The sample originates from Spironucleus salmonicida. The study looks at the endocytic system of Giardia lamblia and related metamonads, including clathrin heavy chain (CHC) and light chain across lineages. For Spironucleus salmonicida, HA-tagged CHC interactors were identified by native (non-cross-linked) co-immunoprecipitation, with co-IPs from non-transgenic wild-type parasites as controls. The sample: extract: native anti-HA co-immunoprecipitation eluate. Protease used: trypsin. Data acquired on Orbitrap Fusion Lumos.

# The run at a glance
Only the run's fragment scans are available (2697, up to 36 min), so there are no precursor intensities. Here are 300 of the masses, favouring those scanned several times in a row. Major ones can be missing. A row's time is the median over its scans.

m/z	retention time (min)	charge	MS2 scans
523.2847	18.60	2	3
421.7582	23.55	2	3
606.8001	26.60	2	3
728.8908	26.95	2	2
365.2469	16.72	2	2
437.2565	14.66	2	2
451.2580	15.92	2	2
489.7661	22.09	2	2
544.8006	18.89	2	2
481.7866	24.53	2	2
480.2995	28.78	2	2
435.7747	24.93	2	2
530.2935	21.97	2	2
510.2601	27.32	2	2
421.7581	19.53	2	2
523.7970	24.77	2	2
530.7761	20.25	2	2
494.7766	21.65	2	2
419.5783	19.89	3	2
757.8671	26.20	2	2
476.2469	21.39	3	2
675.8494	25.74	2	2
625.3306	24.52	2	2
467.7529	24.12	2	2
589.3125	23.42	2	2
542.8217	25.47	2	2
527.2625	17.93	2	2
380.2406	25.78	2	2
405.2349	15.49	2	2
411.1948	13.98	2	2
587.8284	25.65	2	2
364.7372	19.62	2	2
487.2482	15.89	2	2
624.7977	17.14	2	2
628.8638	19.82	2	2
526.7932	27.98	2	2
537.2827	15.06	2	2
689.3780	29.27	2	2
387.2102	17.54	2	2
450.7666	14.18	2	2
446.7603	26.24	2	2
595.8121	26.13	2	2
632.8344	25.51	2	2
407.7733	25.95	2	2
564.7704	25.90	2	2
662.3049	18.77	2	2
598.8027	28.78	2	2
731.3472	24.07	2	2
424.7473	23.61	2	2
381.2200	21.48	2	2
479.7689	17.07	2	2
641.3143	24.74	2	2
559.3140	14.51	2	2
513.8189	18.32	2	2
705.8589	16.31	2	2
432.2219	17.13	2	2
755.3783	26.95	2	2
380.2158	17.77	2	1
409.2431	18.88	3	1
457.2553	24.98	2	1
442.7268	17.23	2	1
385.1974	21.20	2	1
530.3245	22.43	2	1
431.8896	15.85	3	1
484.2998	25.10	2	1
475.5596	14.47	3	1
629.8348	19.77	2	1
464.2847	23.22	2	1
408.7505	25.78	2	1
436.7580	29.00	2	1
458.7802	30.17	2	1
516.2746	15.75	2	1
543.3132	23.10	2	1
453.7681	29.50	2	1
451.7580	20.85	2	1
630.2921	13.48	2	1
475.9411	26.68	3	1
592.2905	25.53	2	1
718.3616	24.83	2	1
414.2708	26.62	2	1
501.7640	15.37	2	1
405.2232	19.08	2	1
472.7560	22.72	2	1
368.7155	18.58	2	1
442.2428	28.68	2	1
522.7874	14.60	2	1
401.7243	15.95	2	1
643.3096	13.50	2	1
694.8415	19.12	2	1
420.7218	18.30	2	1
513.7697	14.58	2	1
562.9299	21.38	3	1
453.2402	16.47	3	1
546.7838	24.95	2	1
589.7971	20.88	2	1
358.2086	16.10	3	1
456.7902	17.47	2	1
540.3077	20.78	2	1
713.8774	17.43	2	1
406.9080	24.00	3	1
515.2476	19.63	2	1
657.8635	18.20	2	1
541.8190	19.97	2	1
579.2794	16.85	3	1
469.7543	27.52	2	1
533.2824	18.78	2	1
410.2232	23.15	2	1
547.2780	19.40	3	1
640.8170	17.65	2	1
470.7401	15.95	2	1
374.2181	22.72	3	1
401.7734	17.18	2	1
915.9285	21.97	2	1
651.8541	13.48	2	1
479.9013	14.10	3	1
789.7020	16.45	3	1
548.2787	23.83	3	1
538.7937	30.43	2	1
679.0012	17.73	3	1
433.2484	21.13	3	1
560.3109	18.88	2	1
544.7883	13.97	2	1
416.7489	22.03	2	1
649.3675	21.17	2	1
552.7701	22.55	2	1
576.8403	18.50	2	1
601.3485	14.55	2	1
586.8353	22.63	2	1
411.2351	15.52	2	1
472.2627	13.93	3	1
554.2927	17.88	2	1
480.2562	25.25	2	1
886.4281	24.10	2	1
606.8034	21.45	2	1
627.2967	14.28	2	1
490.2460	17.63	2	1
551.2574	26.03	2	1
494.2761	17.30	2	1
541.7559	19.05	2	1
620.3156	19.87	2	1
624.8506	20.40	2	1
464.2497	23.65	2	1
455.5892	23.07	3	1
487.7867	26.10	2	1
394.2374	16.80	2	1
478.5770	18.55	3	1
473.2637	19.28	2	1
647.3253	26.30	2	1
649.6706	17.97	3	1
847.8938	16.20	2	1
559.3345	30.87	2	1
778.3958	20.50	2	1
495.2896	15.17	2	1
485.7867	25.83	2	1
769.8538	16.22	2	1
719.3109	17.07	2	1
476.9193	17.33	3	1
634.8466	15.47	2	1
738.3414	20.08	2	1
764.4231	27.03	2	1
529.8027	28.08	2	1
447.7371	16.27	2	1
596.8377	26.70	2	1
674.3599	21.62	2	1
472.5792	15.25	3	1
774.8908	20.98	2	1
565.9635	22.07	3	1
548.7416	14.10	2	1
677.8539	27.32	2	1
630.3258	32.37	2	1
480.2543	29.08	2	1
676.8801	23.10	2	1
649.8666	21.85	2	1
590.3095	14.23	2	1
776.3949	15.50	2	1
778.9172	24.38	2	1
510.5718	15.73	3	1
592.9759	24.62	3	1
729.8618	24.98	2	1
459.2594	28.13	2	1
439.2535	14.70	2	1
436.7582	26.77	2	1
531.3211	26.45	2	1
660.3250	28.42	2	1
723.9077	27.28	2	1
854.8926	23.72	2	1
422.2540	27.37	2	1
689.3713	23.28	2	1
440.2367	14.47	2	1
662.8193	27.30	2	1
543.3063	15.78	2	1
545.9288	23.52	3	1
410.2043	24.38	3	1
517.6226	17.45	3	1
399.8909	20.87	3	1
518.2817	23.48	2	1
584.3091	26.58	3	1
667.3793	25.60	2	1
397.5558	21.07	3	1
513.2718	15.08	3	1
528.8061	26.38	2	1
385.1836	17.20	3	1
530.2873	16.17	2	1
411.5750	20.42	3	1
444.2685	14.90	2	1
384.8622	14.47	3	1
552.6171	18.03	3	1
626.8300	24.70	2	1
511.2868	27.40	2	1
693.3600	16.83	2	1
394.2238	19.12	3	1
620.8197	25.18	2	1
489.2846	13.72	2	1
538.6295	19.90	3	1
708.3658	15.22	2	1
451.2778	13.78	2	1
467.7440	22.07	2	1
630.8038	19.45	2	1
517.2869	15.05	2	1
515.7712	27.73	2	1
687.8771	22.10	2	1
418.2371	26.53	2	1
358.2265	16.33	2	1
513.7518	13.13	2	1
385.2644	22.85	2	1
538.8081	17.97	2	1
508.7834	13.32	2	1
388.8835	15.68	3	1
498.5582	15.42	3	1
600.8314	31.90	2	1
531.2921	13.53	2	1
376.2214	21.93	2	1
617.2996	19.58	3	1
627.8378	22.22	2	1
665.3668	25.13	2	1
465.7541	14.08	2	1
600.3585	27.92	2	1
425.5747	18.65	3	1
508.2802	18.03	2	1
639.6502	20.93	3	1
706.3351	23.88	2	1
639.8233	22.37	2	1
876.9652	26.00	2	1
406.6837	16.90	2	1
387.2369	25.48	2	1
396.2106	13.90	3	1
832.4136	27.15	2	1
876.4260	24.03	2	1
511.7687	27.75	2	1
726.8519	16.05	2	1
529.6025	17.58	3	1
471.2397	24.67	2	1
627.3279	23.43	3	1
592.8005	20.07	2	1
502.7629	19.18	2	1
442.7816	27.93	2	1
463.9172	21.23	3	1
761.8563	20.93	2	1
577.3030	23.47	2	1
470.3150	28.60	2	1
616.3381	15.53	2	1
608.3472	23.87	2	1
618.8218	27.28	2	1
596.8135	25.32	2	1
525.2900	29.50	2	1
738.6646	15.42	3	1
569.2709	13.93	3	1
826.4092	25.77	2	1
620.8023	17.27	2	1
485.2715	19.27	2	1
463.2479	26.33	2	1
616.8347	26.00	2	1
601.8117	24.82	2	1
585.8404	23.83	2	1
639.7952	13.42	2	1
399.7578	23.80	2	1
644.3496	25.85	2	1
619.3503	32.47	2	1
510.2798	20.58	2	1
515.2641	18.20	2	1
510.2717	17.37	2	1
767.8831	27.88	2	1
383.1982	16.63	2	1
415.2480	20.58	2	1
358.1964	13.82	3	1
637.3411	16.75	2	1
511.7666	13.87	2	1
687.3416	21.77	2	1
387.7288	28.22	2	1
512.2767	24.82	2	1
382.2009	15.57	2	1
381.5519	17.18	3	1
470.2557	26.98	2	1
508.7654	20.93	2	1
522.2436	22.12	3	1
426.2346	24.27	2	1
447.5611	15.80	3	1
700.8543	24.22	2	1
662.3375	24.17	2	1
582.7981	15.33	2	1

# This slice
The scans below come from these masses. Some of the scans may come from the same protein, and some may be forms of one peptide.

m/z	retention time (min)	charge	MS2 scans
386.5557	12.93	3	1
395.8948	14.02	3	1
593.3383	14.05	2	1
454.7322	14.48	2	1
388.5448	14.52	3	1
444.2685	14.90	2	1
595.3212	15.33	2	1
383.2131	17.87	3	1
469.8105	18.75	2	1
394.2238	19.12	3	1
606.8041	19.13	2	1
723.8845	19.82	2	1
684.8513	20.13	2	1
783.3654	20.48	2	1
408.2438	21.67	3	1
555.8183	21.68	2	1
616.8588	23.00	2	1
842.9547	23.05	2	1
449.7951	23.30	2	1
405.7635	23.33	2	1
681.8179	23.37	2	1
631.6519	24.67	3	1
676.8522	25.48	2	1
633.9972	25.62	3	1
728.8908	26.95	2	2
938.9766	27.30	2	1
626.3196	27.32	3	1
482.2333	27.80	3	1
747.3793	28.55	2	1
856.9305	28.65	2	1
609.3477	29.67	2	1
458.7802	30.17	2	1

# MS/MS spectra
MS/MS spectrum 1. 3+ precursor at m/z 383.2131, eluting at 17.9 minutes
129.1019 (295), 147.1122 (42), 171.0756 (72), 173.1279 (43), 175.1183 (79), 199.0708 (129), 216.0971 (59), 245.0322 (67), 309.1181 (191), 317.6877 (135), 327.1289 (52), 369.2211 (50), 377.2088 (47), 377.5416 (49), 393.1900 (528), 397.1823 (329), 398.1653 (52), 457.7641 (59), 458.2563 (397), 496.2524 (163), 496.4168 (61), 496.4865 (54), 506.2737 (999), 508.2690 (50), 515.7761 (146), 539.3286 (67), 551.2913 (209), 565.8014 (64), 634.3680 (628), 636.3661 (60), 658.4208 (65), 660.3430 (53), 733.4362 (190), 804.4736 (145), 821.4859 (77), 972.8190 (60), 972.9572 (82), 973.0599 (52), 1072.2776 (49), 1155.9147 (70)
Fragment assignments: {"y1 +R": 175.12, "y3 +SM": 393.19, "y4 +L": 506.27, "y5 +K": 634.37, "y5(2+)": 317.69, "y6 +V": 733.44, "y7 +A": 804.47, "b2 +QS": 216.10, "y8-H2O(2+)": 457.76, "y8-NH3(2+)": 458.26, "b2-NH3": 199.07, "b3-NH3": 327.13, "b4-H2O": 397.18, "b4-NH3": 398.17, "b5-H2O": 496.25, "b7-H2O(2+)": 369.22, "precursor-H2O(3+)": 377.21, "precursor-H2O(3+)+i": 377.54}
Best match: QSQAVKLSMR
Match probability: 0.99
Competing matches: none
Source protein: Clathrin heavy chain (SS50377_14164, V6LQ88)

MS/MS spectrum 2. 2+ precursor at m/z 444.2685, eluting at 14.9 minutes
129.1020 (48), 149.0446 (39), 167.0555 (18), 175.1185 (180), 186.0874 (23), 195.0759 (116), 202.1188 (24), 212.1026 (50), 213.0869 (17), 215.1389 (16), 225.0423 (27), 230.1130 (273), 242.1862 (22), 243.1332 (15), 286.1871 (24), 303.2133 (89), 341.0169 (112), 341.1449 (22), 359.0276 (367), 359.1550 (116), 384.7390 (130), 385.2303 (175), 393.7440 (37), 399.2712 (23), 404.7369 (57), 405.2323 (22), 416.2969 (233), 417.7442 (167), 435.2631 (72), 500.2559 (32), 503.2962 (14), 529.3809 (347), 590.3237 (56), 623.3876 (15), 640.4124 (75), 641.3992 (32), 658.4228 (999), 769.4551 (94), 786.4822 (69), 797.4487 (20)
Fragment assignments: {"y1 +R": 175.12, "y2 +K": 303.21, "y3 +L": 416.30, "y4 +I": 529.38, "y5 +E": 658.42, "y6 +Q": 786.48, "y6(2+)": 393.74, "b2 +TQ": 230.11, "b3 +E": 359.16, "y2-NH3": 286.19, "y3-NH3": 399.27, "y5-H2O": 640.41, "y5-NH3": 641.40, "y6-NH3": 769.46, "y6-H2O(2+)": 384.74, "y6-NH3(2+)": 385.23, "b2-H2O": 212.10, "b2-NH3": 213.09, "b3-H2O": 341.14, "a2": 202.12, "precursor-H2O(2+)": 435.26, "int(EI-CO)": 215.14, "int(LK)": 242.19, "int(EI)": 243.13}
Best match: TQEILKR
Match probability: 0.70
Competing matches: TQEIIKR (prob. 0.25)
I/L variants: identical fragment masses.
Source protein: Clathrin heavy chain (SS50377_14164, V6LQ88)

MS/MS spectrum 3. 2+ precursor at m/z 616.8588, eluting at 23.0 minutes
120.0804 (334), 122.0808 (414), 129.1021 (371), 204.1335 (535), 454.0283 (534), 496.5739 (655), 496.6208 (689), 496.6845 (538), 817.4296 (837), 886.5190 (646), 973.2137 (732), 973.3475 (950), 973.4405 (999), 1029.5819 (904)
Fragment assignments: {"y2 +GK": 204.13, "b7": 817.43, "b9 +VI": 1029.58, "y1-H2O": 129.10, "F immonium": 120.08}
Best match: LRNFANTVIGK
Match probability: 0.60
Competing matches: none
Source protein: Clathrin heavy chain (SS50377_14164, V6LQ88), if the peptide is right

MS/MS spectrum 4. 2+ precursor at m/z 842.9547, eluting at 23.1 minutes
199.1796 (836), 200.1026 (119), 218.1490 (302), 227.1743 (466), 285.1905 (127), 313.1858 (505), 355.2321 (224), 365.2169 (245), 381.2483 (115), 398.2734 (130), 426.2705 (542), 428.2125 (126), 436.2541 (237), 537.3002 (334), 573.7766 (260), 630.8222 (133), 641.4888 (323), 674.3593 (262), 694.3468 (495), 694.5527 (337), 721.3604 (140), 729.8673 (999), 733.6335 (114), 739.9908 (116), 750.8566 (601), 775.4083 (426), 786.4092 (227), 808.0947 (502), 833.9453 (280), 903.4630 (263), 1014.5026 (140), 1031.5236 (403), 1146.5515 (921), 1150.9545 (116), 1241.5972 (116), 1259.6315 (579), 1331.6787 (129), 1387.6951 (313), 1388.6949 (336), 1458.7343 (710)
Fragment assignments: {"y2 +AK": 218.15, "y3 +F": 365.22, "y4 +A": 436.25, "y5 +T": 537.30, "y6 +H": 674.36, "y7 +T": 775.41, "y8 +Q": 903.46, "y9 +Q": 1031.52, "y10 +D": 1146.55, "y10(2+)": 573.78, "y11 +I": 1259.63, "y13 +GA": 1387.70, "y13(2+)": 694.35, "y14 +A": 1458.73, "y14(2+)": 729.87, "y15(2+) +I": 786.41, "b2 +LI": 227.17, "b4 +AG": 355.23, "b5 +A": 426.27, "y9-NH3": 1014.50, "y14-NH3(2+)": 721.36, "a2": 199.18, "a5": 398.27, "precursor-H2O(2+)": 833.95, "int(AGA)": 200.10, "int(IAGA)": 313.19, "int(AIDQ)": 428.21, "y13+i": 1388.69}
Best match: LIAGAIDQQTHTAFAK
Match probability: 0.99
Competing matches: none
Source protein: Clathrin heavy chain (SS50377_14164, V6LQ88)

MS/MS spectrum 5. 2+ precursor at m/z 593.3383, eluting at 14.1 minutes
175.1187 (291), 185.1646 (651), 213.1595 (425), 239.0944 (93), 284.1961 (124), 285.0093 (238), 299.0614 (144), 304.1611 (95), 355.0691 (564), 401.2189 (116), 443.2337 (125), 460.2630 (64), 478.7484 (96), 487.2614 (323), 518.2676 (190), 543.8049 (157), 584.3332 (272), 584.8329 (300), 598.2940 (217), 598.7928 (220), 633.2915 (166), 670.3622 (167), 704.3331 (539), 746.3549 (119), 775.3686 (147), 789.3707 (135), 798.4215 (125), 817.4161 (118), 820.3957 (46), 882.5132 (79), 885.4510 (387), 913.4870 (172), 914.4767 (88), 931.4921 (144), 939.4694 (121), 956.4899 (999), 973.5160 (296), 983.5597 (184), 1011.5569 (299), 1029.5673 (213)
Fragment assignments: {"y1 +R": 175.12, "y2 +E": 304.16, "y3 +R": 460.26, "y8": 973.52, "y8(2+)": 487.26, "y9(2+) +I": 543.80, "b2 +VI": 213.16, "b3 +A": 284.20, "b8": 882.51, "b9 +E": 1011.56, "y3-NH3": 443.23, "y5-NH3": 670.36, "y6-NH3": 798.42, "y7-NH3": 885.45, "y8-NH3": 956.49, "y8-NH3(2+)": 478.75, "a2": 185.16, "a9": 983.56, "precursor-H2O(2+)": 584.33, "precursor-H2O(2+)+i": 584.83}
Best match: VIASQQVRER
Match probability: 0.99
Competing matches: none
Source protein: Clathrin heavy chain (SS50377_14164, V6LQ88)

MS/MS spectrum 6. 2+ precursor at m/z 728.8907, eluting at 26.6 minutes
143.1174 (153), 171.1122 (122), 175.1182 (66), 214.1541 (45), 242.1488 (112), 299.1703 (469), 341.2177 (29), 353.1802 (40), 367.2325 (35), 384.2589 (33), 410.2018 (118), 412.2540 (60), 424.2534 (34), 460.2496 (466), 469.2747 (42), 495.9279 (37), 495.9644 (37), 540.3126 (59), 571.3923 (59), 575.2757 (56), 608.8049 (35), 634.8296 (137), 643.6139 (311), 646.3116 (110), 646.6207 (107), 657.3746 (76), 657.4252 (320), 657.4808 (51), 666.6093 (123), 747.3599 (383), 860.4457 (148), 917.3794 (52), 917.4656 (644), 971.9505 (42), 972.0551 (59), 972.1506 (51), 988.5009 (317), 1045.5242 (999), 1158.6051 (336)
Fragment assignments: {"y1 +R": 175.12, "y4 +GVE": 460.25, "y5 +D": 575.28, "y6 +A": 646.31, "y7 +T": 747.36, "y8 +L": 860.45, "y9 +G": 917.47, "y10 +A": 988.50, "y11 +G": 1045.52, "y12 +L": 1158.61, "b2 +GL": 171.11, "b3 +Q": 299.17, "b4 +L": 412.25, "b5 +G": 469.27, "b6 +A": 540.31, "y13-H2O(2+)": 634.83, "a2": 143.12, "a4": 384.26, "int(LQ-CO)": 214.15, "int(LQ)": 242.15}
Best match: GLQLGAGLTADGVER
Match probability: 0.99
Competing matches: none
Source protein: Clathrin heavy chain (SS50377_14164, V6LQ88)

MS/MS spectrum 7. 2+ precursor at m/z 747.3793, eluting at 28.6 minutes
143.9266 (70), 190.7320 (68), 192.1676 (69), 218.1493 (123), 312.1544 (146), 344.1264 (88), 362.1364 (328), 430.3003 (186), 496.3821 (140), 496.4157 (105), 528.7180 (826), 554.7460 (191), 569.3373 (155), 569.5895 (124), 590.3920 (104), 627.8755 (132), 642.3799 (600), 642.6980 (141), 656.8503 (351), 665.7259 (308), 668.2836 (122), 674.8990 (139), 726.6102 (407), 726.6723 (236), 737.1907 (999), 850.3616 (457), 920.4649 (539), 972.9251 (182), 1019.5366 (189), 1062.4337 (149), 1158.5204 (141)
Fragment assignments: {"y2 +AK": 218.15, "y4 +VI": 430.30, "y6 +PD": 642.38, "y8 +YD": 920.46, "y9 +V": 1019.54, "b3 +MTE": 362.14, "b3-H2O": 344.13, "int(PDV)": 312.15}
Best match: MTELVYDPDVIAK
Match probability: 0.99
Competing matches: none
Source protein: Clathrin heavy chain (SS50377_14164, V6LQ88)

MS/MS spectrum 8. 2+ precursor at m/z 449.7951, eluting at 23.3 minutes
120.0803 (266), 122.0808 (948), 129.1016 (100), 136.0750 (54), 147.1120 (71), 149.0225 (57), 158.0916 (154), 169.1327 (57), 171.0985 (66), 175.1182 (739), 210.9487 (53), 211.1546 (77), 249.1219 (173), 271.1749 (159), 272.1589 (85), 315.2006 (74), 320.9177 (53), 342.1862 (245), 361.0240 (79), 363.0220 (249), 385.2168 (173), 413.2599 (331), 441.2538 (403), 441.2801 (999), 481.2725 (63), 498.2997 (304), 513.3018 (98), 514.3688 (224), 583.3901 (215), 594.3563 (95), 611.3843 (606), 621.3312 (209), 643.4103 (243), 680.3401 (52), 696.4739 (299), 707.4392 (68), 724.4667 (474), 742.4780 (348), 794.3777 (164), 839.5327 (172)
Fragment assignments: {"y1 +R": 175.12, "y4 +ILL": 514.37, "y5 +E": 643.41, "y6 +V": 742.48, "b3 +RVE": 385.22, "b4 +I": 498.30, "b5 +L": 611.38, "b6 +L": 724.47, "y1-NH3": 158.09, "y2-NH3": 271.17, "b4-NH3": 481.27, "b5-NH3": 594.36, "b6-NH3": 707.44, "a5": 583.39, "a6": 696.47, "precursor-NH3(2+)": 441.28}
Best match: RVEILLR
Match probability: 0.99
Competing matches: none
Source protein: Clathrin heavy chain (SS50377_14164, V6LQ88)

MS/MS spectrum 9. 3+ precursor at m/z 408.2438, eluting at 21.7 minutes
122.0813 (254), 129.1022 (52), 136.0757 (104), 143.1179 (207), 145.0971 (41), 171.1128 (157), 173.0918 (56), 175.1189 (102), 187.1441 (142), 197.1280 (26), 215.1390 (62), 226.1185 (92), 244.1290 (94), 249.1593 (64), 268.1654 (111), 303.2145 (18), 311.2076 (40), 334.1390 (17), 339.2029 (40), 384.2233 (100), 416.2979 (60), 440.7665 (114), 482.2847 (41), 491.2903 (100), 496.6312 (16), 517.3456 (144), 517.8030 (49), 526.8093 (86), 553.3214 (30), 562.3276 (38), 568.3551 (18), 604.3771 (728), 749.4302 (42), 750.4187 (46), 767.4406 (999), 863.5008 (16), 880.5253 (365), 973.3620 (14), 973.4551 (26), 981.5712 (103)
Fragment assignments: {"y1 +R": 175.12, "y2 +K": 303.21, "y3 +L": 416.30, "y4 +T": 517.35, "y5 +S": 604.38, "y6 +Y": 767.44, "y6(2+)": 384.22, "y7 +L": 880.53, "y7(2+)": 440.77, "y8 +T": 981.57, "y8(2+)": 491.29, "y9(2+) +A": 526.81, "y10(2+) +A": 562.33, "b2 +VA": 171.11, "y6-H2O": 749.43, "y6-NH3": 750.42, "y7-NH3": 863.50, "y8-H2O(2+)": 482.28, "y9-H2O(2+)": 517.80, "y10-H2O(2+)": 553.32, "a2": 143.12, "int(AT-CO)": 145.10, "int(AT)": 173.09, "int(TL-CO)": 187.14, "int(TL-H2O)": 197.13, "int(TL)": 215.14, "int(AAT-H2O)": 226.12, "int(AAT)": 244.13, "Y immonium": 136.08}
Best match: VAATLYSTLKR
Match probability: 0.99
Competing matches: none
Source protein: Clathrin heavy chain (SS50377_14164, V6LQ88)

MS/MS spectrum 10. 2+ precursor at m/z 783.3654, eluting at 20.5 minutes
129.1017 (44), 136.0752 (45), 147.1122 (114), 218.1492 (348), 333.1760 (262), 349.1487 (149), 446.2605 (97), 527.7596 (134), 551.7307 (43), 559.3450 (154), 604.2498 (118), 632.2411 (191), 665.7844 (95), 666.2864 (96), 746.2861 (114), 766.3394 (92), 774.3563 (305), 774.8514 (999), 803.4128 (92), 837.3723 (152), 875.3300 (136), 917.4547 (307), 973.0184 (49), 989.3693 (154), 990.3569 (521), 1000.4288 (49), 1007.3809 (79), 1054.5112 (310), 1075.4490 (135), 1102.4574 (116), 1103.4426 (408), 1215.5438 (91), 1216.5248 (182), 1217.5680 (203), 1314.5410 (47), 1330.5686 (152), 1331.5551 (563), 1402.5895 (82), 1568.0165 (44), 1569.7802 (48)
Fragment assignments: {"y1 +K": 147.11, "y2 +A": 218.15, "y3 +D": 333.18, "y4 +I": 446.26, "y5 +L": 559.35, "y7 +ED": 803.41, "y8 +N": 917.45, "y9 +H": 1054.51, "y9(2+)": 527.76, "y10 +Y": 1217.57, "b3 +QGY": 349.15, "b8": 1007.38, "y1-H2O": 129.10, "b5-NH3": 632.24, "b6-NH3": 746.29, "b7-NH3": 875.33, "b8-H2O": 989.37, "b8-NH3": 990.36, "b9-H2O": 1102.46, "b9-NH3": 1103.44, "b9-H2O(2+)": 551.73, "b10-H2O": 1215.54, "b10-NH3": 1216.52, "b11-H2O": 1330.57, "b11-NH3": 1331.56, "b11-H2O(2+)": 665.78, "b12-NH3": 1402.59, "precursor-H2O(2+)": 774.36, "precursor-NH3(2+)": 774.85, "Y immonium": 136.08, "b11-H2O(2+)+i": 666.29}
Best match: QGYYHNEDLIDAK
Match probability: 0.99
Competing matches: none
Source protein: Clathrin heavy chain (SS50377_14164, V6LQ88)

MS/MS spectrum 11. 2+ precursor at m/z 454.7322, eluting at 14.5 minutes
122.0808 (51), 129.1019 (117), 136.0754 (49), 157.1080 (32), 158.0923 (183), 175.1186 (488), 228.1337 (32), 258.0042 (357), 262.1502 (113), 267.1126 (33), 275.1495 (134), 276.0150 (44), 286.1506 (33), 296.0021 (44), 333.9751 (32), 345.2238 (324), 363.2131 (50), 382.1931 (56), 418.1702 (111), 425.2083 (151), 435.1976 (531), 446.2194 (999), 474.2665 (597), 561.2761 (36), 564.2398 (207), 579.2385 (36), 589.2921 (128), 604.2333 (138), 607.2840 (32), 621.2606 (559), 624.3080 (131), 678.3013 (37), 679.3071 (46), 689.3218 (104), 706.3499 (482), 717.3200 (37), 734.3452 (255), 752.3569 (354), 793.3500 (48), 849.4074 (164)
Fragment assignments: {"y1 +R": 175.12, "y3 +GI": 345.22, "y4 +E": 474.27, "y5 +D": 589.29, "y6 +Y": 752.36, "b3 +RYD": 435.20, "b4 +E": 564.24, "b5 +G": 621.26, "b6 +I": 734.35, "y1-H2O": 157.11, "y1-NH3": 158.09, "b3-NH3": 418.17, "b5-NH3": 604.23, "b6-NH3": 717.32, "a6": 706.35, "precursor-NH3(2+)": 446.22, "Y immonium": 136.08}
Best match: RYDEGIR
Match probability: 0.99
Competing matches: none
Source protein: Clathrin heavy chain (SS50377_14164, V6LQ88)

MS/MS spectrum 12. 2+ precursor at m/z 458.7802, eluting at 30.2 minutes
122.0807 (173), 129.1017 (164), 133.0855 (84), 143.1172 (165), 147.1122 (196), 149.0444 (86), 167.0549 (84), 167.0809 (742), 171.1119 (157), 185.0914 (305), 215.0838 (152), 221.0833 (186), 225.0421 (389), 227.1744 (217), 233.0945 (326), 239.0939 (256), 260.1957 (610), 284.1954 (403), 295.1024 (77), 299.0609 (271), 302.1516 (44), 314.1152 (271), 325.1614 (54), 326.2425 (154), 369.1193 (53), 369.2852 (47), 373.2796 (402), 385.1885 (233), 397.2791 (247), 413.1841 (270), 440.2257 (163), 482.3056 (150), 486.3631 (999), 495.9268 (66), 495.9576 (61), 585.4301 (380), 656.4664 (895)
Fragment assignments: {"y1 +K": 147.11, "y2 +L": 260.20, "y3 +L": 373.28, "y4 +L": 486.36, "y5 +V": 585.43, "y6 +A": 656.47, "y1-H2O": 129.10, "b3-H2O": 314.12, "b4-H2O": 413.18, "a2": 233.09, "int(AV-CO)": 143.12, "int(AV)": 171.11, "int(LL)": 227.17, "int(AVL)": 284.20, "int(MAV)": 302.15, "int(VLL)": 326.24, "int(AVLL)": 397.28}
Best match: EMAVLLLK
Match probability: 0.99
Competing matches: none
Source protein: Clathrin heavy chain (SS50377_14164, V6LQ88)

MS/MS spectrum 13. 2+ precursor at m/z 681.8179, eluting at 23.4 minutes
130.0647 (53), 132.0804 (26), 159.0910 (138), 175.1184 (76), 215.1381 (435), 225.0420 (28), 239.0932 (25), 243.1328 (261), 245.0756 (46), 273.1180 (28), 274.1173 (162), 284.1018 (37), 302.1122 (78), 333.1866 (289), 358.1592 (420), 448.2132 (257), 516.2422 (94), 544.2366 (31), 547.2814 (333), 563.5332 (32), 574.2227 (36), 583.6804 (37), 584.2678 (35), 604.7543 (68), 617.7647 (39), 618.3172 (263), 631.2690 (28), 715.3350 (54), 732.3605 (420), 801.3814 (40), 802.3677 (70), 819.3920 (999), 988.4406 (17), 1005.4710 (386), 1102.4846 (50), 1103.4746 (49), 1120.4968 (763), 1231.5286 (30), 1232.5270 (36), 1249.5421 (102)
Fragment assignments: {"y1 +R": 175.12, "y3 +SA": 333.19, "y4 +D": 448.21, "y5 +V": 547.28, "y6 +A": 618.32, "y7 +N": 732.36, "y8 +S": 819.39, "y9 +W": 1005.47, "y10 +D": 1120.50, "y11 +E": 1249.54, "b2 +LE": 243.13, "b3 +D": 358.16, "b4 +W": 544.24, "b5 +S": 631.27, "y7-NH3": 715.34, "y8-H2O": 801.38, "y8-NH3": 802.37, "y9-NH3": 988.44, "y10-H2O": 1102.48, "y10-NH3": 1103.47, "y11-H2O": 1231.53, "a2": 215.14, "a4": 516.24, "int(ED)": 245.08, "int(SNA)": 273.12, "int(WS)": 274.12, "int(DW)": 302.11, "W immonium": 159.09, "y11-H2O+i": 1232.53}
Best match: LEDWSNAVDSAR
Match probability: 0.99
Competing matches: none
Source protein: Clathrin heavy chain (SS50377_14164, V6LQ88)

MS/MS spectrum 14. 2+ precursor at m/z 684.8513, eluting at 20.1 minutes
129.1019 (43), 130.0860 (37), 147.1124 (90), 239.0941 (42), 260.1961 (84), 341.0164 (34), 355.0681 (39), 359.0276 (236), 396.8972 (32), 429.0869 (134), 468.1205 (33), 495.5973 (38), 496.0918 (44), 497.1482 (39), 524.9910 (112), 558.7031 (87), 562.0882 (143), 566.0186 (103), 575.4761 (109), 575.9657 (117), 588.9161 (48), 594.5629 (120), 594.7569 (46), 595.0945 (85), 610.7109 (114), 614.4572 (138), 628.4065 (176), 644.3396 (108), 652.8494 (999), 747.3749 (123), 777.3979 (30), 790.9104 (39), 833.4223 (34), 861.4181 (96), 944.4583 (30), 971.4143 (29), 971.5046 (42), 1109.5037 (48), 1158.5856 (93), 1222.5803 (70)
Fragment assignments: {"y1 +K": 147.11, "y2 +L": 260.20, "b6": 747.37, "b7 +N": 861.42, "b9 +M(+15.99)T": 1109.50, "b10 +L": 1222.58, "y1-H2O": 129.10, "y1-NH3": 130.09, "b8-CH4SO": 944.46, "b10-CH4SO": 1158.59, "a7": 833.42, "precursor-CH4SO(2+)": 652.85}
Best match: RDSFIQNM(+15.99)TLK
Match probability: 0.90
Competing matches: none
Source protein: Clathrin heavy chain (SS50377_14164, V6LQ88)

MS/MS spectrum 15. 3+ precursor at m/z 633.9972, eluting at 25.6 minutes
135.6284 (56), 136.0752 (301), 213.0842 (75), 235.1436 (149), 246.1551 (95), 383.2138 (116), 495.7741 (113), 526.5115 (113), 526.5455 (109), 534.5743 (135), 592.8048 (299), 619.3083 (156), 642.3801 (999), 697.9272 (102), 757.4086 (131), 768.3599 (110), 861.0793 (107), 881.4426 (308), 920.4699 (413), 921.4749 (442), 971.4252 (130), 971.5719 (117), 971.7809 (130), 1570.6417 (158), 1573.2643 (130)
Compared with scan 7, this peptide measures about 406.23 Da heavier. Shared peaks include that scan's y6 and y8. Moved by the same mass: that scan's b3 to 768.36 (b6 here).
Fragment assignments: {"y6": 642.38, "y7 +D": 757.41, "y8 +Y": 920.47, "b6": 768.36, "b7 +L": 881.44, "a2": 235.14, "Y immonium": 136.08, "y8+i": 921.47}
Best match: YVKM(+15.99)TELVYDPDVIAK
Match probability: 0.90
Competing matches: none
Source protein: Clathrin heavy chain (SS50377_14164, V6LQ88)

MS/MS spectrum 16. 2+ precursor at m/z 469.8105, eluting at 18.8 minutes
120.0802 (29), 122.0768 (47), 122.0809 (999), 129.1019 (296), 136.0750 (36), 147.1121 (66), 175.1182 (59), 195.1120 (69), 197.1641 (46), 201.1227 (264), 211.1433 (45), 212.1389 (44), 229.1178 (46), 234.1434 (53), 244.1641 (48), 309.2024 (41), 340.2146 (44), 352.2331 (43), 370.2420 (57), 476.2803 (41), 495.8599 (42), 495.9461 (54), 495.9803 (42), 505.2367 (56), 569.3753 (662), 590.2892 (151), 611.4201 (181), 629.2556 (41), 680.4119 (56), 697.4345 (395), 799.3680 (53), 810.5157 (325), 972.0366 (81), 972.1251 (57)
Fragment assignments: {"y1 +R": 175.12, "y5": 569.38, "y6 +Q": 697.43, "y7 +L": 810.52, "b3 +KLQ": 370.24, "y6-NH3": 680.41, "b3-H2O": 352.23}
Best match: KLQPLLAR
Match probability: 0.99
Competing matches: none
Source protein: Clathrin heavy chain (SS50377_14164, V6LQ88)

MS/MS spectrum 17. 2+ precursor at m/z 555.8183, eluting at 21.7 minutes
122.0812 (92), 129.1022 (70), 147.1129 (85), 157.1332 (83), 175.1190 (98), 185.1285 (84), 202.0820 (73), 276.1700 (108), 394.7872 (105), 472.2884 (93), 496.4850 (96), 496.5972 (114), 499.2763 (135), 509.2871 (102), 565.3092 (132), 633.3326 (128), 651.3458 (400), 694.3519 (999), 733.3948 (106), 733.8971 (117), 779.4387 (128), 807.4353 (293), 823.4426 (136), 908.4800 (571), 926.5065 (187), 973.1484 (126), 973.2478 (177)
Fragment assignments: {"y1 +K": 147.11, "y6": 651.35, "y7 +K": 779.44, "y8 +F": 926.51, "y9(2+) +A": 499.28, "b2 +LA": 185.13, "y1-H2O": 129.10, "a2": 157.13}
Best match: LAFKVYNGAK
Match probability: 0.99
Competing matches: none
Source protein: Clathrin heavy chain (SS50377_14164, V6LQ88)

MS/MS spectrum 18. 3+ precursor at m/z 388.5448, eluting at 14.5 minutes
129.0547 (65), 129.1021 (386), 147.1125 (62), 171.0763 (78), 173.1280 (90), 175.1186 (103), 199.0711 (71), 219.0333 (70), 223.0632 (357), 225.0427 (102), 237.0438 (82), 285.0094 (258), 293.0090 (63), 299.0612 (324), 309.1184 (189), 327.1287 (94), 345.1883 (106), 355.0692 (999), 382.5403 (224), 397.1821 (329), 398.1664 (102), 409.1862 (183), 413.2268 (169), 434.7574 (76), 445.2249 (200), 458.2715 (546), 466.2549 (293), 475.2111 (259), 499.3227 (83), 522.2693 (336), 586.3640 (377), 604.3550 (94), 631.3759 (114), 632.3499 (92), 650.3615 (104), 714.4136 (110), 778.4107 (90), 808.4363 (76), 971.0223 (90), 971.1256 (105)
Relative to scan 1, this peptide measures about 16.00 Da heavier. Shared peaks include that scan's y1. Shifted by that mass: that scan's y3 to 409.19, y4 to 522.27, y5 to 650.36.
Fragment assignments: {"y1 +R": 175.12, "y3 +SM(+15.99)": 409.19, "y4 +L": 522.27, "y5 +K": 650.36, "y3-CH4SO": 345.19, "y4-CH4SO": 458.27, "y5-CH4SO": 586.36, "y5-H2O": 632.35, "y8-NH3(2+)": 466.25, "b2-NH3": 199.07, "b3-NH3": 327.13, "b4-H2O": 397.18, "b4-NH3": 398.17, "b8-NH3(2+)": 413.23, "precursor-H2O(3+)": 382.54}
Best match: QSQAVKLSM(+15.99)R
Match probability: 0.90
Competing matches: none
Source protein: Clathrin heavy chain (SS50377_14164, V6LQ88)

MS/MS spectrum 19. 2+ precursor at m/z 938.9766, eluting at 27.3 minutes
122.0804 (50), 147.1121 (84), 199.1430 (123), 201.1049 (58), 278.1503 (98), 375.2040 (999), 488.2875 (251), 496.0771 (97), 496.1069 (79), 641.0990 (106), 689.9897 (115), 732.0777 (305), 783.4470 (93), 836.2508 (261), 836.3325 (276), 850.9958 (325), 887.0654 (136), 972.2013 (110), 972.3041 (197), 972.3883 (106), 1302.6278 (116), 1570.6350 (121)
Fragment assignments: {"y1 +K": 147.11, "y2 +M": 278.15, "y3 +P": 375.20, "y4 +I": 488.29, "y11": 1302.63, "b2 +VV": 199.14}
Best match: VVFTQDQSQDLQIPMK
Match probability: 0.90
Competing matches: none
Source protein: Clathrin heavy chain (SS50377_14164, V6LQ88)

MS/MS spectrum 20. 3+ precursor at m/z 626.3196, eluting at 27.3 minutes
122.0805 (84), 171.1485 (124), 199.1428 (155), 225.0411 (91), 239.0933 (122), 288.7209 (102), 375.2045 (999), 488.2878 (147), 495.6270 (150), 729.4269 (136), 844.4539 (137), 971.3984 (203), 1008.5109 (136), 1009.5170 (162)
Same neutral mass as scan 19, at another charge and at about the same time. Shared peaks include scan 19's b2, y3 and y4.
Fragment assignments: {"y3 +PMK": 375.20, "y4 +I": 488.29, "y6 +LQ": 729.43, "y7 +D": 844.45, "b2 +VV": 199.14, "a2": 171.15}
Best match: VVFTQDQSQDLQIPMK
Match probability: 0.90
Competing matches: none
Source protein: Clathrin heavy chain (SS50377_14164, V6LQ88)

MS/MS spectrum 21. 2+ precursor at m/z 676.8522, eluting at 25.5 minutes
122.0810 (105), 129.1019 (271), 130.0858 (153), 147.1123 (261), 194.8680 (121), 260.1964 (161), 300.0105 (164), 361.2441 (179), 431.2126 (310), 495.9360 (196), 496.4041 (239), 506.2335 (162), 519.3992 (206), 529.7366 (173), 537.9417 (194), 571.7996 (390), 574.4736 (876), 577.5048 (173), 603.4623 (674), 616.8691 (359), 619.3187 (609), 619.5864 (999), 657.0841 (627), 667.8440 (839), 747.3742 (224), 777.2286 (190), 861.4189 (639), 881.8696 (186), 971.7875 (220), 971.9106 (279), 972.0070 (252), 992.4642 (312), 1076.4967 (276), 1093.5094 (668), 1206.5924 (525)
Compared with scan 14, the neutral mass is about 16.00 Da lighter. Shared peaks include scan 14's b6, b7, y1 and y2. Moved by the same mass: that scan's b9 to 1093.51, b10 to 1206.59.
Fragment assignments: {"y1 +K": 147.11, "y2 +L": 260.20, "y3 +T": 361.24, "b4": 506.23, "b5 +I": 619.32, "b6 +Q": 747.37, "b7 +N": 861.42, "b7(2+)": 431.21, "b8 +M": 992.46, "b9 +T": 1093.51, "b10 +L": 1206.59, "y1-H2O": 129.10, "y1-NH3": 130.09, "precursor-H2O(2+)": 667.84}
Best match: RDSFIQNMTLK
Match probability: 0.99
Competing matches: none
Source protein: Clathrin heavy chain (SS50377_14164, V6LQ88)

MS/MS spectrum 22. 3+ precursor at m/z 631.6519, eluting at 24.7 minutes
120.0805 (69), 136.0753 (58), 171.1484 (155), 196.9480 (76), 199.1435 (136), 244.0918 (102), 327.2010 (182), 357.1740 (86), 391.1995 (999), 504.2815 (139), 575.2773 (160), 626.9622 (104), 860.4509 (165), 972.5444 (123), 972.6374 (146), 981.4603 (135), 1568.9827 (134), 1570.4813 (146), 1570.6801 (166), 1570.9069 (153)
Against scan 19, the neutral mass is about 16.00 Da heavier. Shared peaks include scan 19's b2. Moved by the same mass: scan 19's y3 to 391.20, y4 to 504.28.
Fragment assignments: {"y3 +PM(+15.99)K": 391.20, "y4 +I": 504.28, "y7 +DLQ": 860.45, "b2 +VV": 199.14, "y3-CH4SO": 327.20, "a2": 171.15, "int(QD)": 244.09, "int(QDL)": 357.17, "F immonium": 120.08}
Best match: VVFTQDQSQDLQIPM(+15.99)K
Match probability: 0.90
Competing matches: none
Source protein: Clathrin heavy chain (SS50377_14164, V6LQ88)

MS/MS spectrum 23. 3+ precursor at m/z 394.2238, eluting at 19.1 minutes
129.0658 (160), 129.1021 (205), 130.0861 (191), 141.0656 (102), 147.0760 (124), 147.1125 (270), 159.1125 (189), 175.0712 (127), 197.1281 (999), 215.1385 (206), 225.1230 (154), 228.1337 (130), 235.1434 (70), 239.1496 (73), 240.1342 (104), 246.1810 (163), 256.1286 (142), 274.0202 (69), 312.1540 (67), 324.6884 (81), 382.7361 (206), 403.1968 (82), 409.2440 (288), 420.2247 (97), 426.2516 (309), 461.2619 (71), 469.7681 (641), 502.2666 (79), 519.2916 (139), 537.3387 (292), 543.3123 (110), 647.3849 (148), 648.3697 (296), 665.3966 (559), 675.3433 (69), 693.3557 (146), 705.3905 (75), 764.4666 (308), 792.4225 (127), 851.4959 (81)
Fragment assignments: {"y1 +K": 147.11, "y2 +V": 246.18, "y3 +Y": 409.24, "y4 +K": 537.34, "y5 +Q": 665.40, "y6 +V": 764.47, "y6(2+)": 382.74, "y7 +S": 851.50, "y7(2+)": 426.25, "y8(2+) +S": 469.77, "y1-H2O": 129.10, "y1-NH3": 130.09, "y5-NH3": 648.37, "y5-NH3(2+)": 324.69, "b2-H2O": 225.12, "b3-H2O": 312.15, "a2": 215.14, "int(SS-CO)": 147.08, "int(SS)": 175.07, "int(VQ)": 228.13, "int(QKY)": 420.22, "int(VQKY)": 519.29}
Best match: ELSSVQKYVK
Match probability: 0.99
Competing matches: none
Source protein: Clathrin heavy chain (SS50377_14164, V6LQ88)

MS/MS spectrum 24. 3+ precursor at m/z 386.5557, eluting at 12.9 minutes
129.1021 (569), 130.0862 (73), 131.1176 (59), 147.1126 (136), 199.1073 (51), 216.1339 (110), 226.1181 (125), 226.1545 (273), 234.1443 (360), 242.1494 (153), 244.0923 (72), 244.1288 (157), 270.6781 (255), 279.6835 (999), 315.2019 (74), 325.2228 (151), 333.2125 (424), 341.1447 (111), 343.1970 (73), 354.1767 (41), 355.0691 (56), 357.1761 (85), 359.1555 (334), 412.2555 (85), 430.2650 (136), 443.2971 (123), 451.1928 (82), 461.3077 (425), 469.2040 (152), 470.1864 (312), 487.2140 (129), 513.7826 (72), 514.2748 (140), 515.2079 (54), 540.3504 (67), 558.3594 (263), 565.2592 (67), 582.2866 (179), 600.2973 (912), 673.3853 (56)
Fragment assignments: {"y1 +K": 147.11, "y2 +S": 234.14, "y3 +V": 333.21, "y4 +K": 461.31, "y5 +P": 558.36, "y5(2+)": 279.68, "y6 +D": 673.39, "b2 +IQ": 242.15, "b3 +D": 357.18, "b5 +KD": 600.30, "y1-H2O": 129.10, "y1-NH3": 130.09, "y2-H2O": 216.13, "y3-H2O": 315.20, "y4-H2O": 443.30, "y5-H2O": 540.35, "y5-H2O(2+)": 270.68, "y9-H2O(2+)": 513.78, "y9-NH3(2+)": 514.27, "b5-H2O": 582.29, "int(PK)": 226.15, "int(QD)": 244.09, "int(DK)": 244.13, "int(PKV)": 325.22, "int(DKD)": 359.16, "int(PKVS)": 412.26, "int(QDKD)": 487.21}
Best match: IQDKDPKVSK
Match probability: 0.99
Competing matches: none
Source protein: Clathrin heavy chain (SS50377_14164, V6LQ88)

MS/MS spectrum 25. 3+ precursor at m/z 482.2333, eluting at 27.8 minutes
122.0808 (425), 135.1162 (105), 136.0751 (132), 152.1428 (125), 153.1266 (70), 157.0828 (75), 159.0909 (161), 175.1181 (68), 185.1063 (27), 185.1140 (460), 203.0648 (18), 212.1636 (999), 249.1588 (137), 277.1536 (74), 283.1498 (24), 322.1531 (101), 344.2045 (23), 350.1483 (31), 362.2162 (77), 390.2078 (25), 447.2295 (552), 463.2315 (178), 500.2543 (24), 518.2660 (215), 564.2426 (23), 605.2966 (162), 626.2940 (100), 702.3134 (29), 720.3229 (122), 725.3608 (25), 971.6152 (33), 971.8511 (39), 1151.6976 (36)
Fragment assignments: {"y1 +R": 175.12, "y3 +SQ": 390.21, "y4 +G": 447.23, "y5 +A": 518.27, "y6 +S": 605.30, "y7 +D": 720.32, "b2 +YL": 277.15, "b3 +W": 463.23, "b4 +Y": 626.29, "b5 +V": 725.36, "y5-H2O": 500.25, "y7-H2O": 702.31, "a2": 249.16, "int(DS)": 203.06, "int(WY-CO)": 322.15, "int(WY)": 350.15, "int(WYVD)": 564.24, "Y immonium": 136.08, "W immonium": 159.09}
Best match: YLWYVDSAGSQR
Match probability: 0.99
Competing matches: none
Source protein: Clathrin heavy chain (SS50377_14164, V6LQ88)

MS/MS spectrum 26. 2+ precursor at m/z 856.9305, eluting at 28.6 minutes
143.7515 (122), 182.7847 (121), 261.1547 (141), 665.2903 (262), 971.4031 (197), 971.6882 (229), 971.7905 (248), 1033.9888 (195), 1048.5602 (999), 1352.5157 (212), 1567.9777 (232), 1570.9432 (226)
Fragment assignments: {"y2 +NK": 261.15, "y9": 1048.56, "b5": 665.29}
Best match: FPEYQPDYSVIINK
Match probability: 0.60
Competing matches: none
Source protein: Clathrin heavy chain (SS50377_14164, V6LQ88), if the peptide is right

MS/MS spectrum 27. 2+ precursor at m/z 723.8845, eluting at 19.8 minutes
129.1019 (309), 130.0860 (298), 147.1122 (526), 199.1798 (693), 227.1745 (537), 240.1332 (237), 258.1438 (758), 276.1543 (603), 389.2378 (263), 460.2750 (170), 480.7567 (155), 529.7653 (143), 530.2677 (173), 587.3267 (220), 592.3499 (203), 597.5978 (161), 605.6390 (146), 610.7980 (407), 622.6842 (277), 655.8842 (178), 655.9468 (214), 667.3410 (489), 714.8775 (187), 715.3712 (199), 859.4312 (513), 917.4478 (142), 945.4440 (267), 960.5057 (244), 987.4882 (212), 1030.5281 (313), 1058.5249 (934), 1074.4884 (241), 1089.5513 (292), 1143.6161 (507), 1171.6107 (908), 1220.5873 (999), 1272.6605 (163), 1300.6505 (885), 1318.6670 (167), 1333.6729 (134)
Fragment assignments: {"y1 +K": 147.11, "y2 +E": 276.15, "y3 +I": 389.24, "y4 +A": 460.28, "y8": 960.51, "y8(2+)": 480.76, "y9 +E": 1089.55, "y10 +M": 1220.59, "y10(2+)": 610.80, "y11 +L": 1333.67, "y11(2+)": 667.34, "b2 +IL": 227.17, "b7": 859.43, "b8 +Q": 987.49, "b9 +A": 1058.52, "b9(2+)": 529.77, "b10 +I": 1171.61, "b11 +E": 1300.65, "y1-H2O": 129.10, "y1-NH3": 130.09, "y2-H2O": 258.14, "a2": 199.18, "a9": 1030.53, "a10": 1143.62, "a11": 1272.66, "precursor-H2O(2+)": 714.88, "precursor-NH3(2+)": 715.37, "b9(2+)+i": 530.27}
Best match: ILMETRDQAIEK
Match probability: 0.99
Competing matches: none
Source protein: Clathrin heavy chain (SS50377_14164, V6LQ88)

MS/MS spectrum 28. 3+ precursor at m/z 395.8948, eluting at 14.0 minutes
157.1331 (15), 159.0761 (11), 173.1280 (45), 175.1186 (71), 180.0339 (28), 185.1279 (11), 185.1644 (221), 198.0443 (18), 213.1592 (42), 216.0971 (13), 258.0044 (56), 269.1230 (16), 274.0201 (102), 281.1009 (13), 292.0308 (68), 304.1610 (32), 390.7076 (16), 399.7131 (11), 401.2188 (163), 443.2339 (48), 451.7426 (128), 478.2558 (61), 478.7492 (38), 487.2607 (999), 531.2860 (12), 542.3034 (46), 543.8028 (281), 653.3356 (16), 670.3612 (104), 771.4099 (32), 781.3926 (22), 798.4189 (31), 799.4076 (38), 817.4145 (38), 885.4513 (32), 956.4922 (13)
Same neutral mass as scan 5, in a different charge state and at about the same time. Shared peaks include scan 5's b2, y1, y2, y8(2+) and y9(2+).
Fragment assignments: {"y1 +R": 175.12, "y2 +E": 304.16, "y7(2+)": 451.74, "y8(2+) +A": 487.26, "y9(2+) +I": 543.80, "b2 +VI": 213.16, "y3-NH3": 443.23, "y4-NH3": 542.30, "y5-NH3": 670.36, "y6-NH3": 798.42, "y6-NH3(2+)": 399.71, "y7-NH3": 885.45, "y8-NH3": 956.49, "y8-H2O(2+)": 478.26, "y8-NH3(2+)": 478.75, "a2": 185.16, "int(IA-CO)": 157.13, "int(AS)": 159.08, "int(IA)": 185.13, "int(SQ)": 216.10}
Best match: VIASQQVRER
Match probability: 0.99
Competing matches: none
Source protein: Clathrin heavy chain (SS50377_14164, V6LQ88)

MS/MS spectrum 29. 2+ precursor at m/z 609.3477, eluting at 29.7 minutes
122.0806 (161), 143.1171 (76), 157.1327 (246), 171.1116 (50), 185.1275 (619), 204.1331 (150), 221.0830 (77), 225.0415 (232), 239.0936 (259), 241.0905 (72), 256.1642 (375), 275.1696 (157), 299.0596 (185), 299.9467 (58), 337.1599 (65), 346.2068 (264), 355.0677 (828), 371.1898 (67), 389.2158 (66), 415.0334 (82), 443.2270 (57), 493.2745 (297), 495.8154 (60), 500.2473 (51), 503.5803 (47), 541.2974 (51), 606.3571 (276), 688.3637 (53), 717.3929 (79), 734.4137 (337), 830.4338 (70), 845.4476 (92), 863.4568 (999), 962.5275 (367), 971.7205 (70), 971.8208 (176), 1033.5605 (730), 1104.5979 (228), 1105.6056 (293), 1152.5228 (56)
Fragment assignments: {"y2 +GK": 204.13, "y3 +A": 275.17, "y4 +A": 346.21, "y5 +F": 493.27, "y6 +L": 606.36, "y7 +Q": 734.41, "y8 +E": 863.46, "y9 +V": 962.53, "y10 +A": 1033.56, "y11 +A": 1104.60, "b2 +IA": 185.13, "b3 +A": 256.16, "y7-NH3": 717.39, "y8-H2O": 845.45, "a2": 157.13, "int(AV-CO)": 143.12, "int(AV)": 171.11, "int(EQL)": 371.19, "int(QLF)": 389.22, "y11+i": 1105.61}
Best match: IAAVEQLFAAGK
Match probability: 0.99
Competing matches: none
Source protein: Clathrin heavy chain (SS50377_14164, V6LQ88)

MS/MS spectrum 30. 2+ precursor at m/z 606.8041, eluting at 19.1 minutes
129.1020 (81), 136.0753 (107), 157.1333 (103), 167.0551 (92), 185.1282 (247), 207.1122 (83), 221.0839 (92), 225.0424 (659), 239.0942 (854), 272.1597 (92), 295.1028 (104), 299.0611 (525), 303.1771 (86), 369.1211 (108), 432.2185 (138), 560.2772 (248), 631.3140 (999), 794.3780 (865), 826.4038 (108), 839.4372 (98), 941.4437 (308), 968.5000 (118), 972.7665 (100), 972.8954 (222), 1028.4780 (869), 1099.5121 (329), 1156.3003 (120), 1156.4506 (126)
Fragment assignments: {"y3 +AGR": 303.18, "y4 +E": 432.22, "y5 +Q": 560.28, "y6 +A": 631.31, "y7 +Y": 794.38, "y8 +F": 941.44, "y9 +S": 1028.48, "y10 +A": 1099.51, "b2 +IA": 185.13, "b3 +S": 272.16, "a2": 157.13, "Y immonium": 136.08}
Best match: IASFYAQEAGR
Match probability: 0.99
Competing matches: none
Source protein: Clathrin heavy chain (SS50377_14164, V6LQ88)

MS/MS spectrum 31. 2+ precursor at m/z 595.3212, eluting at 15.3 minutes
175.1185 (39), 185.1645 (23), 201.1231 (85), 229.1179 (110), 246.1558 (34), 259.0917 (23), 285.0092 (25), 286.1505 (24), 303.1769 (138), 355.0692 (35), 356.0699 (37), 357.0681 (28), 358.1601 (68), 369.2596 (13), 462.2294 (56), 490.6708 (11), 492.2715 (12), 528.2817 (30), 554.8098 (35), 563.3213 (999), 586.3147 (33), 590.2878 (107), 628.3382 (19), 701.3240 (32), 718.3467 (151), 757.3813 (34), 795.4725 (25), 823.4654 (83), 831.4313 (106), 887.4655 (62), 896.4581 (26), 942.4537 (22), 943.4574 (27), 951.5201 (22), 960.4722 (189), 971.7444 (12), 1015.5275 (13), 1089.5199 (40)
Fragment assignments: {"y1 +R": 175.12, "y2 +Q": 303.18, "b3 +IVR": 369.26, "b7": 887.47, "b8 +Q": 1015.53, "y2-NH3": 286.15, "y4-NH3": 528.28, "y5-CH4SO": 628.34, "y6-CH4SO": 757.38, "b7-CH4SO": 823.47, "b8-CH4SO": 951.52, "a2": 185.16, "precursor-CH4SO(2+)": 563.32, "precursor-H2O(2+)": 586.31}
Best match: IVREM(+15.99)LEQR
Match probability: 0.90
Competing matches: none
Source protein: Clathrin heavy chain (SS50377_14164, V6LQ88)
Likely co-fragmented peptide: VEELQQSEAR/2 at m/z 594.80, with b2 229.12, y2 246.16, b3 358.16, y4 462.23, y5 590.29, y6 718.35, y7 831.43, y8 960.47, y9 1089.52

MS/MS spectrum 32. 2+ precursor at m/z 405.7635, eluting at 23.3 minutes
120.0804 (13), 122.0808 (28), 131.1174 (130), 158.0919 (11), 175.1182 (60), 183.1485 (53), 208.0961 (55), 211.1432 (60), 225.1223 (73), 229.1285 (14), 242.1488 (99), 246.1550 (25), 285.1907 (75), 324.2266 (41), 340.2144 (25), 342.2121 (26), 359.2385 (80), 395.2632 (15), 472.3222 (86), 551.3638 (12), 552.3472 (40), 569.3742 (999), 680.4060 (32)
Against scan 16, this peptide measures about 128.09 Da lighter. Recurring here: that scan's y1 and y5. Moved by the same mass: that scan's b3 to 242.15 (b2 here).
Fragment assignments: {"y1 +R": 175.12, "y2 +A": 246.16, "y3 +L": 359.24, "y4 +L": 472.32, "y5 +P": 569.37, "y5(2+)": 285.19, "b2 +LQ": 242.15, "y1-NH3": 158.09, "y2-NH3": 229.13, "y3-NH3": 342.21, "y5-NH3": 552.35, "y6-NH3": 680.41, "b2-NH3": 225.12, "int(PL-CO)": 183.15, "int(PL)": 211.14, "int(PLL)": 324.23, "int(PLLA)": 395.26}
Best match: LQPLLAR
Match probability: 0.60
Competing matches: IQPIIAR (prob. 0.40)
I/L variants: identical fragment masses.
Source protein: Clathrin heavy chain (SS50377_14164, V6LQ88)

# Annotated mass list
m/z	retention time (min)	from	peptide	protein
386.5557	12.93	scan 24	IQDKDPKVSK	Clathrin heavy chain (V6LQ88)
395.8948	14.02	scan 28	VIASQQVRER	Clathrin heavy chain (V6LQ88)
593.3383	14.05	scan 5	VIASQQVRER	Clathrin heavy chain (V6LQ88)
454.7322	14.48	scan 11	RYDEGIR	Clathrin heavy chain (V6LQ88)
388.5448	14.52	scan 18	QSQAVKLSM(+15.99)R	Clathrin heavy chain (V6LQ88)
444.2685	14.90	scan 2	TQEILKR (I or L uncertain)	Clathrin heavy chain (V6LQ88)
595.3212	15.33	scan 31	IVREM(+15.99)LEQR	Clathrin heavy chain (V6LQ88)
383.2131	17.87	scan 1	QSQAVKLSMR	Clathrin heavy chain (V6LQ88)
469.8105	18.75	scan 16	KLQPLLAR	Clathrin heavy chain (V6LQ88)
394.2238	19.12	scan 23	ELSSVQKYVK	Clathrin heavy chain (V6LQ88)
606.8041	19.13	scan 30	IASFYAQEAGR	Clathrin heavy chain (V6LQ88)
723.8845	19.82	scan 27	ILMETRDQAIEK	Clathrin heavy chain (V6LQ88)
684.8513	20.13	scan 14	RDSFIQNM(+15.99)TLK	Clathrin heavy chain (V6LQ88)
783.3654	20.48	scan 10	QGYYHNEDLIDAK	Clathrin heavy chain (V6LQ88)
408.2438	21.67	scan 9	VAATLYSTLKR	Clathrin heavy chain (V6LQ88)
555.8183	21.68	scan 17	LAFKVYNGAK	Clathrin heavy chain (V6LQ88)
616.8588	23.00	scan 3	LRNFANTVIGK (uncertain)	Clathrin heavy chain (V6LQ88), if the peptide is right
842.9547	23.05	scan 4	LIAGAIDQQTHTAFAK	Clathrin heavy chain (V6LQ88)
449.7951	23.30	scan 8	RVEILLR	Clathrin heavy chain (V6LQ88)
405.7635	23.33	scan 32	LQPLLAR (I or L uncertain)	Clathrin heavy chain (V6LQ88)
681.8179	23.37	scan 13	LEDWSNAVDSAR	Clathrin heavy chain (V6LQ88)
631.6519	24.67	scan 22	VVFTQDQSQDLQIPM(+15.99)K	Clathrin heavy chain (V6LQ88)
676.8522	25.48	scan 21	RDSFIQNMTLK	Clathrin heavy chain (V6LQ88)
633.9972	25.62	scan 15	YVKM(+15.99)TELVYDPDVIAK	Clathrin heavy chain (V6LQ88)
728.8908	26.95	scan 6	GLQLGAGLTADGVER	Clathrin heavy chain (V6LQ88)
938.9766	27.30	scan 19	VVFTQDQSQDLQIPMK	Clathrin heavy chain (V6LQ88)
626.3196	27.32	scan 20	VVFTQDQSQDLQIPMK	Clathrin heavy chain (V6LQ88)
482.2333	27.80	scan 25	YLWYVDSAGSQR	Clathrin heavy chain (V6LQ88)
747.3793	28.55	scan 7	MTELVYDPDVIAK	Clathrin heavy chain (V6LQ88)
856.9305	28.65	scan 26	FPEYQPDYSVIINK (uncertain)	Clathrin heavy chain (V6LQ88), if the peptide is right
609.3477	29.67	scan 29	IAAVEQLFAAGK	Clathrin heavy chain (V6LQ88)
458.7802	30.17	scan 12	EMAVLLLK	Clathrin heavy chain (V6LQ88)

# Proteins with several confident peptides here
- Scans 1, 2, 4, 5, 6, 7, 8, 9, 10, 11, 12, 13, 14, 15, 16, 17, 18, 19, 20, 21, 22, 23, 24, 25, 27, 28, 29, 30, 31 and 32: 25 peptides of Clathrin heavy chain (SS50377_14164, V6LQ88). These scans cover residues 50-65, 356-365, 405-411, 458-469, 488-497, 536-550, 665-675, 912-921, 940-976, 1001-1011, 1047-1054, 1122-1131, 1167-1189, 1415-1426, 1514-1525, 1621-1633, 1689-1696, 1720-1736 and 1759-1765 of its 1865 residues. Scans 3 and 26 may belong here too.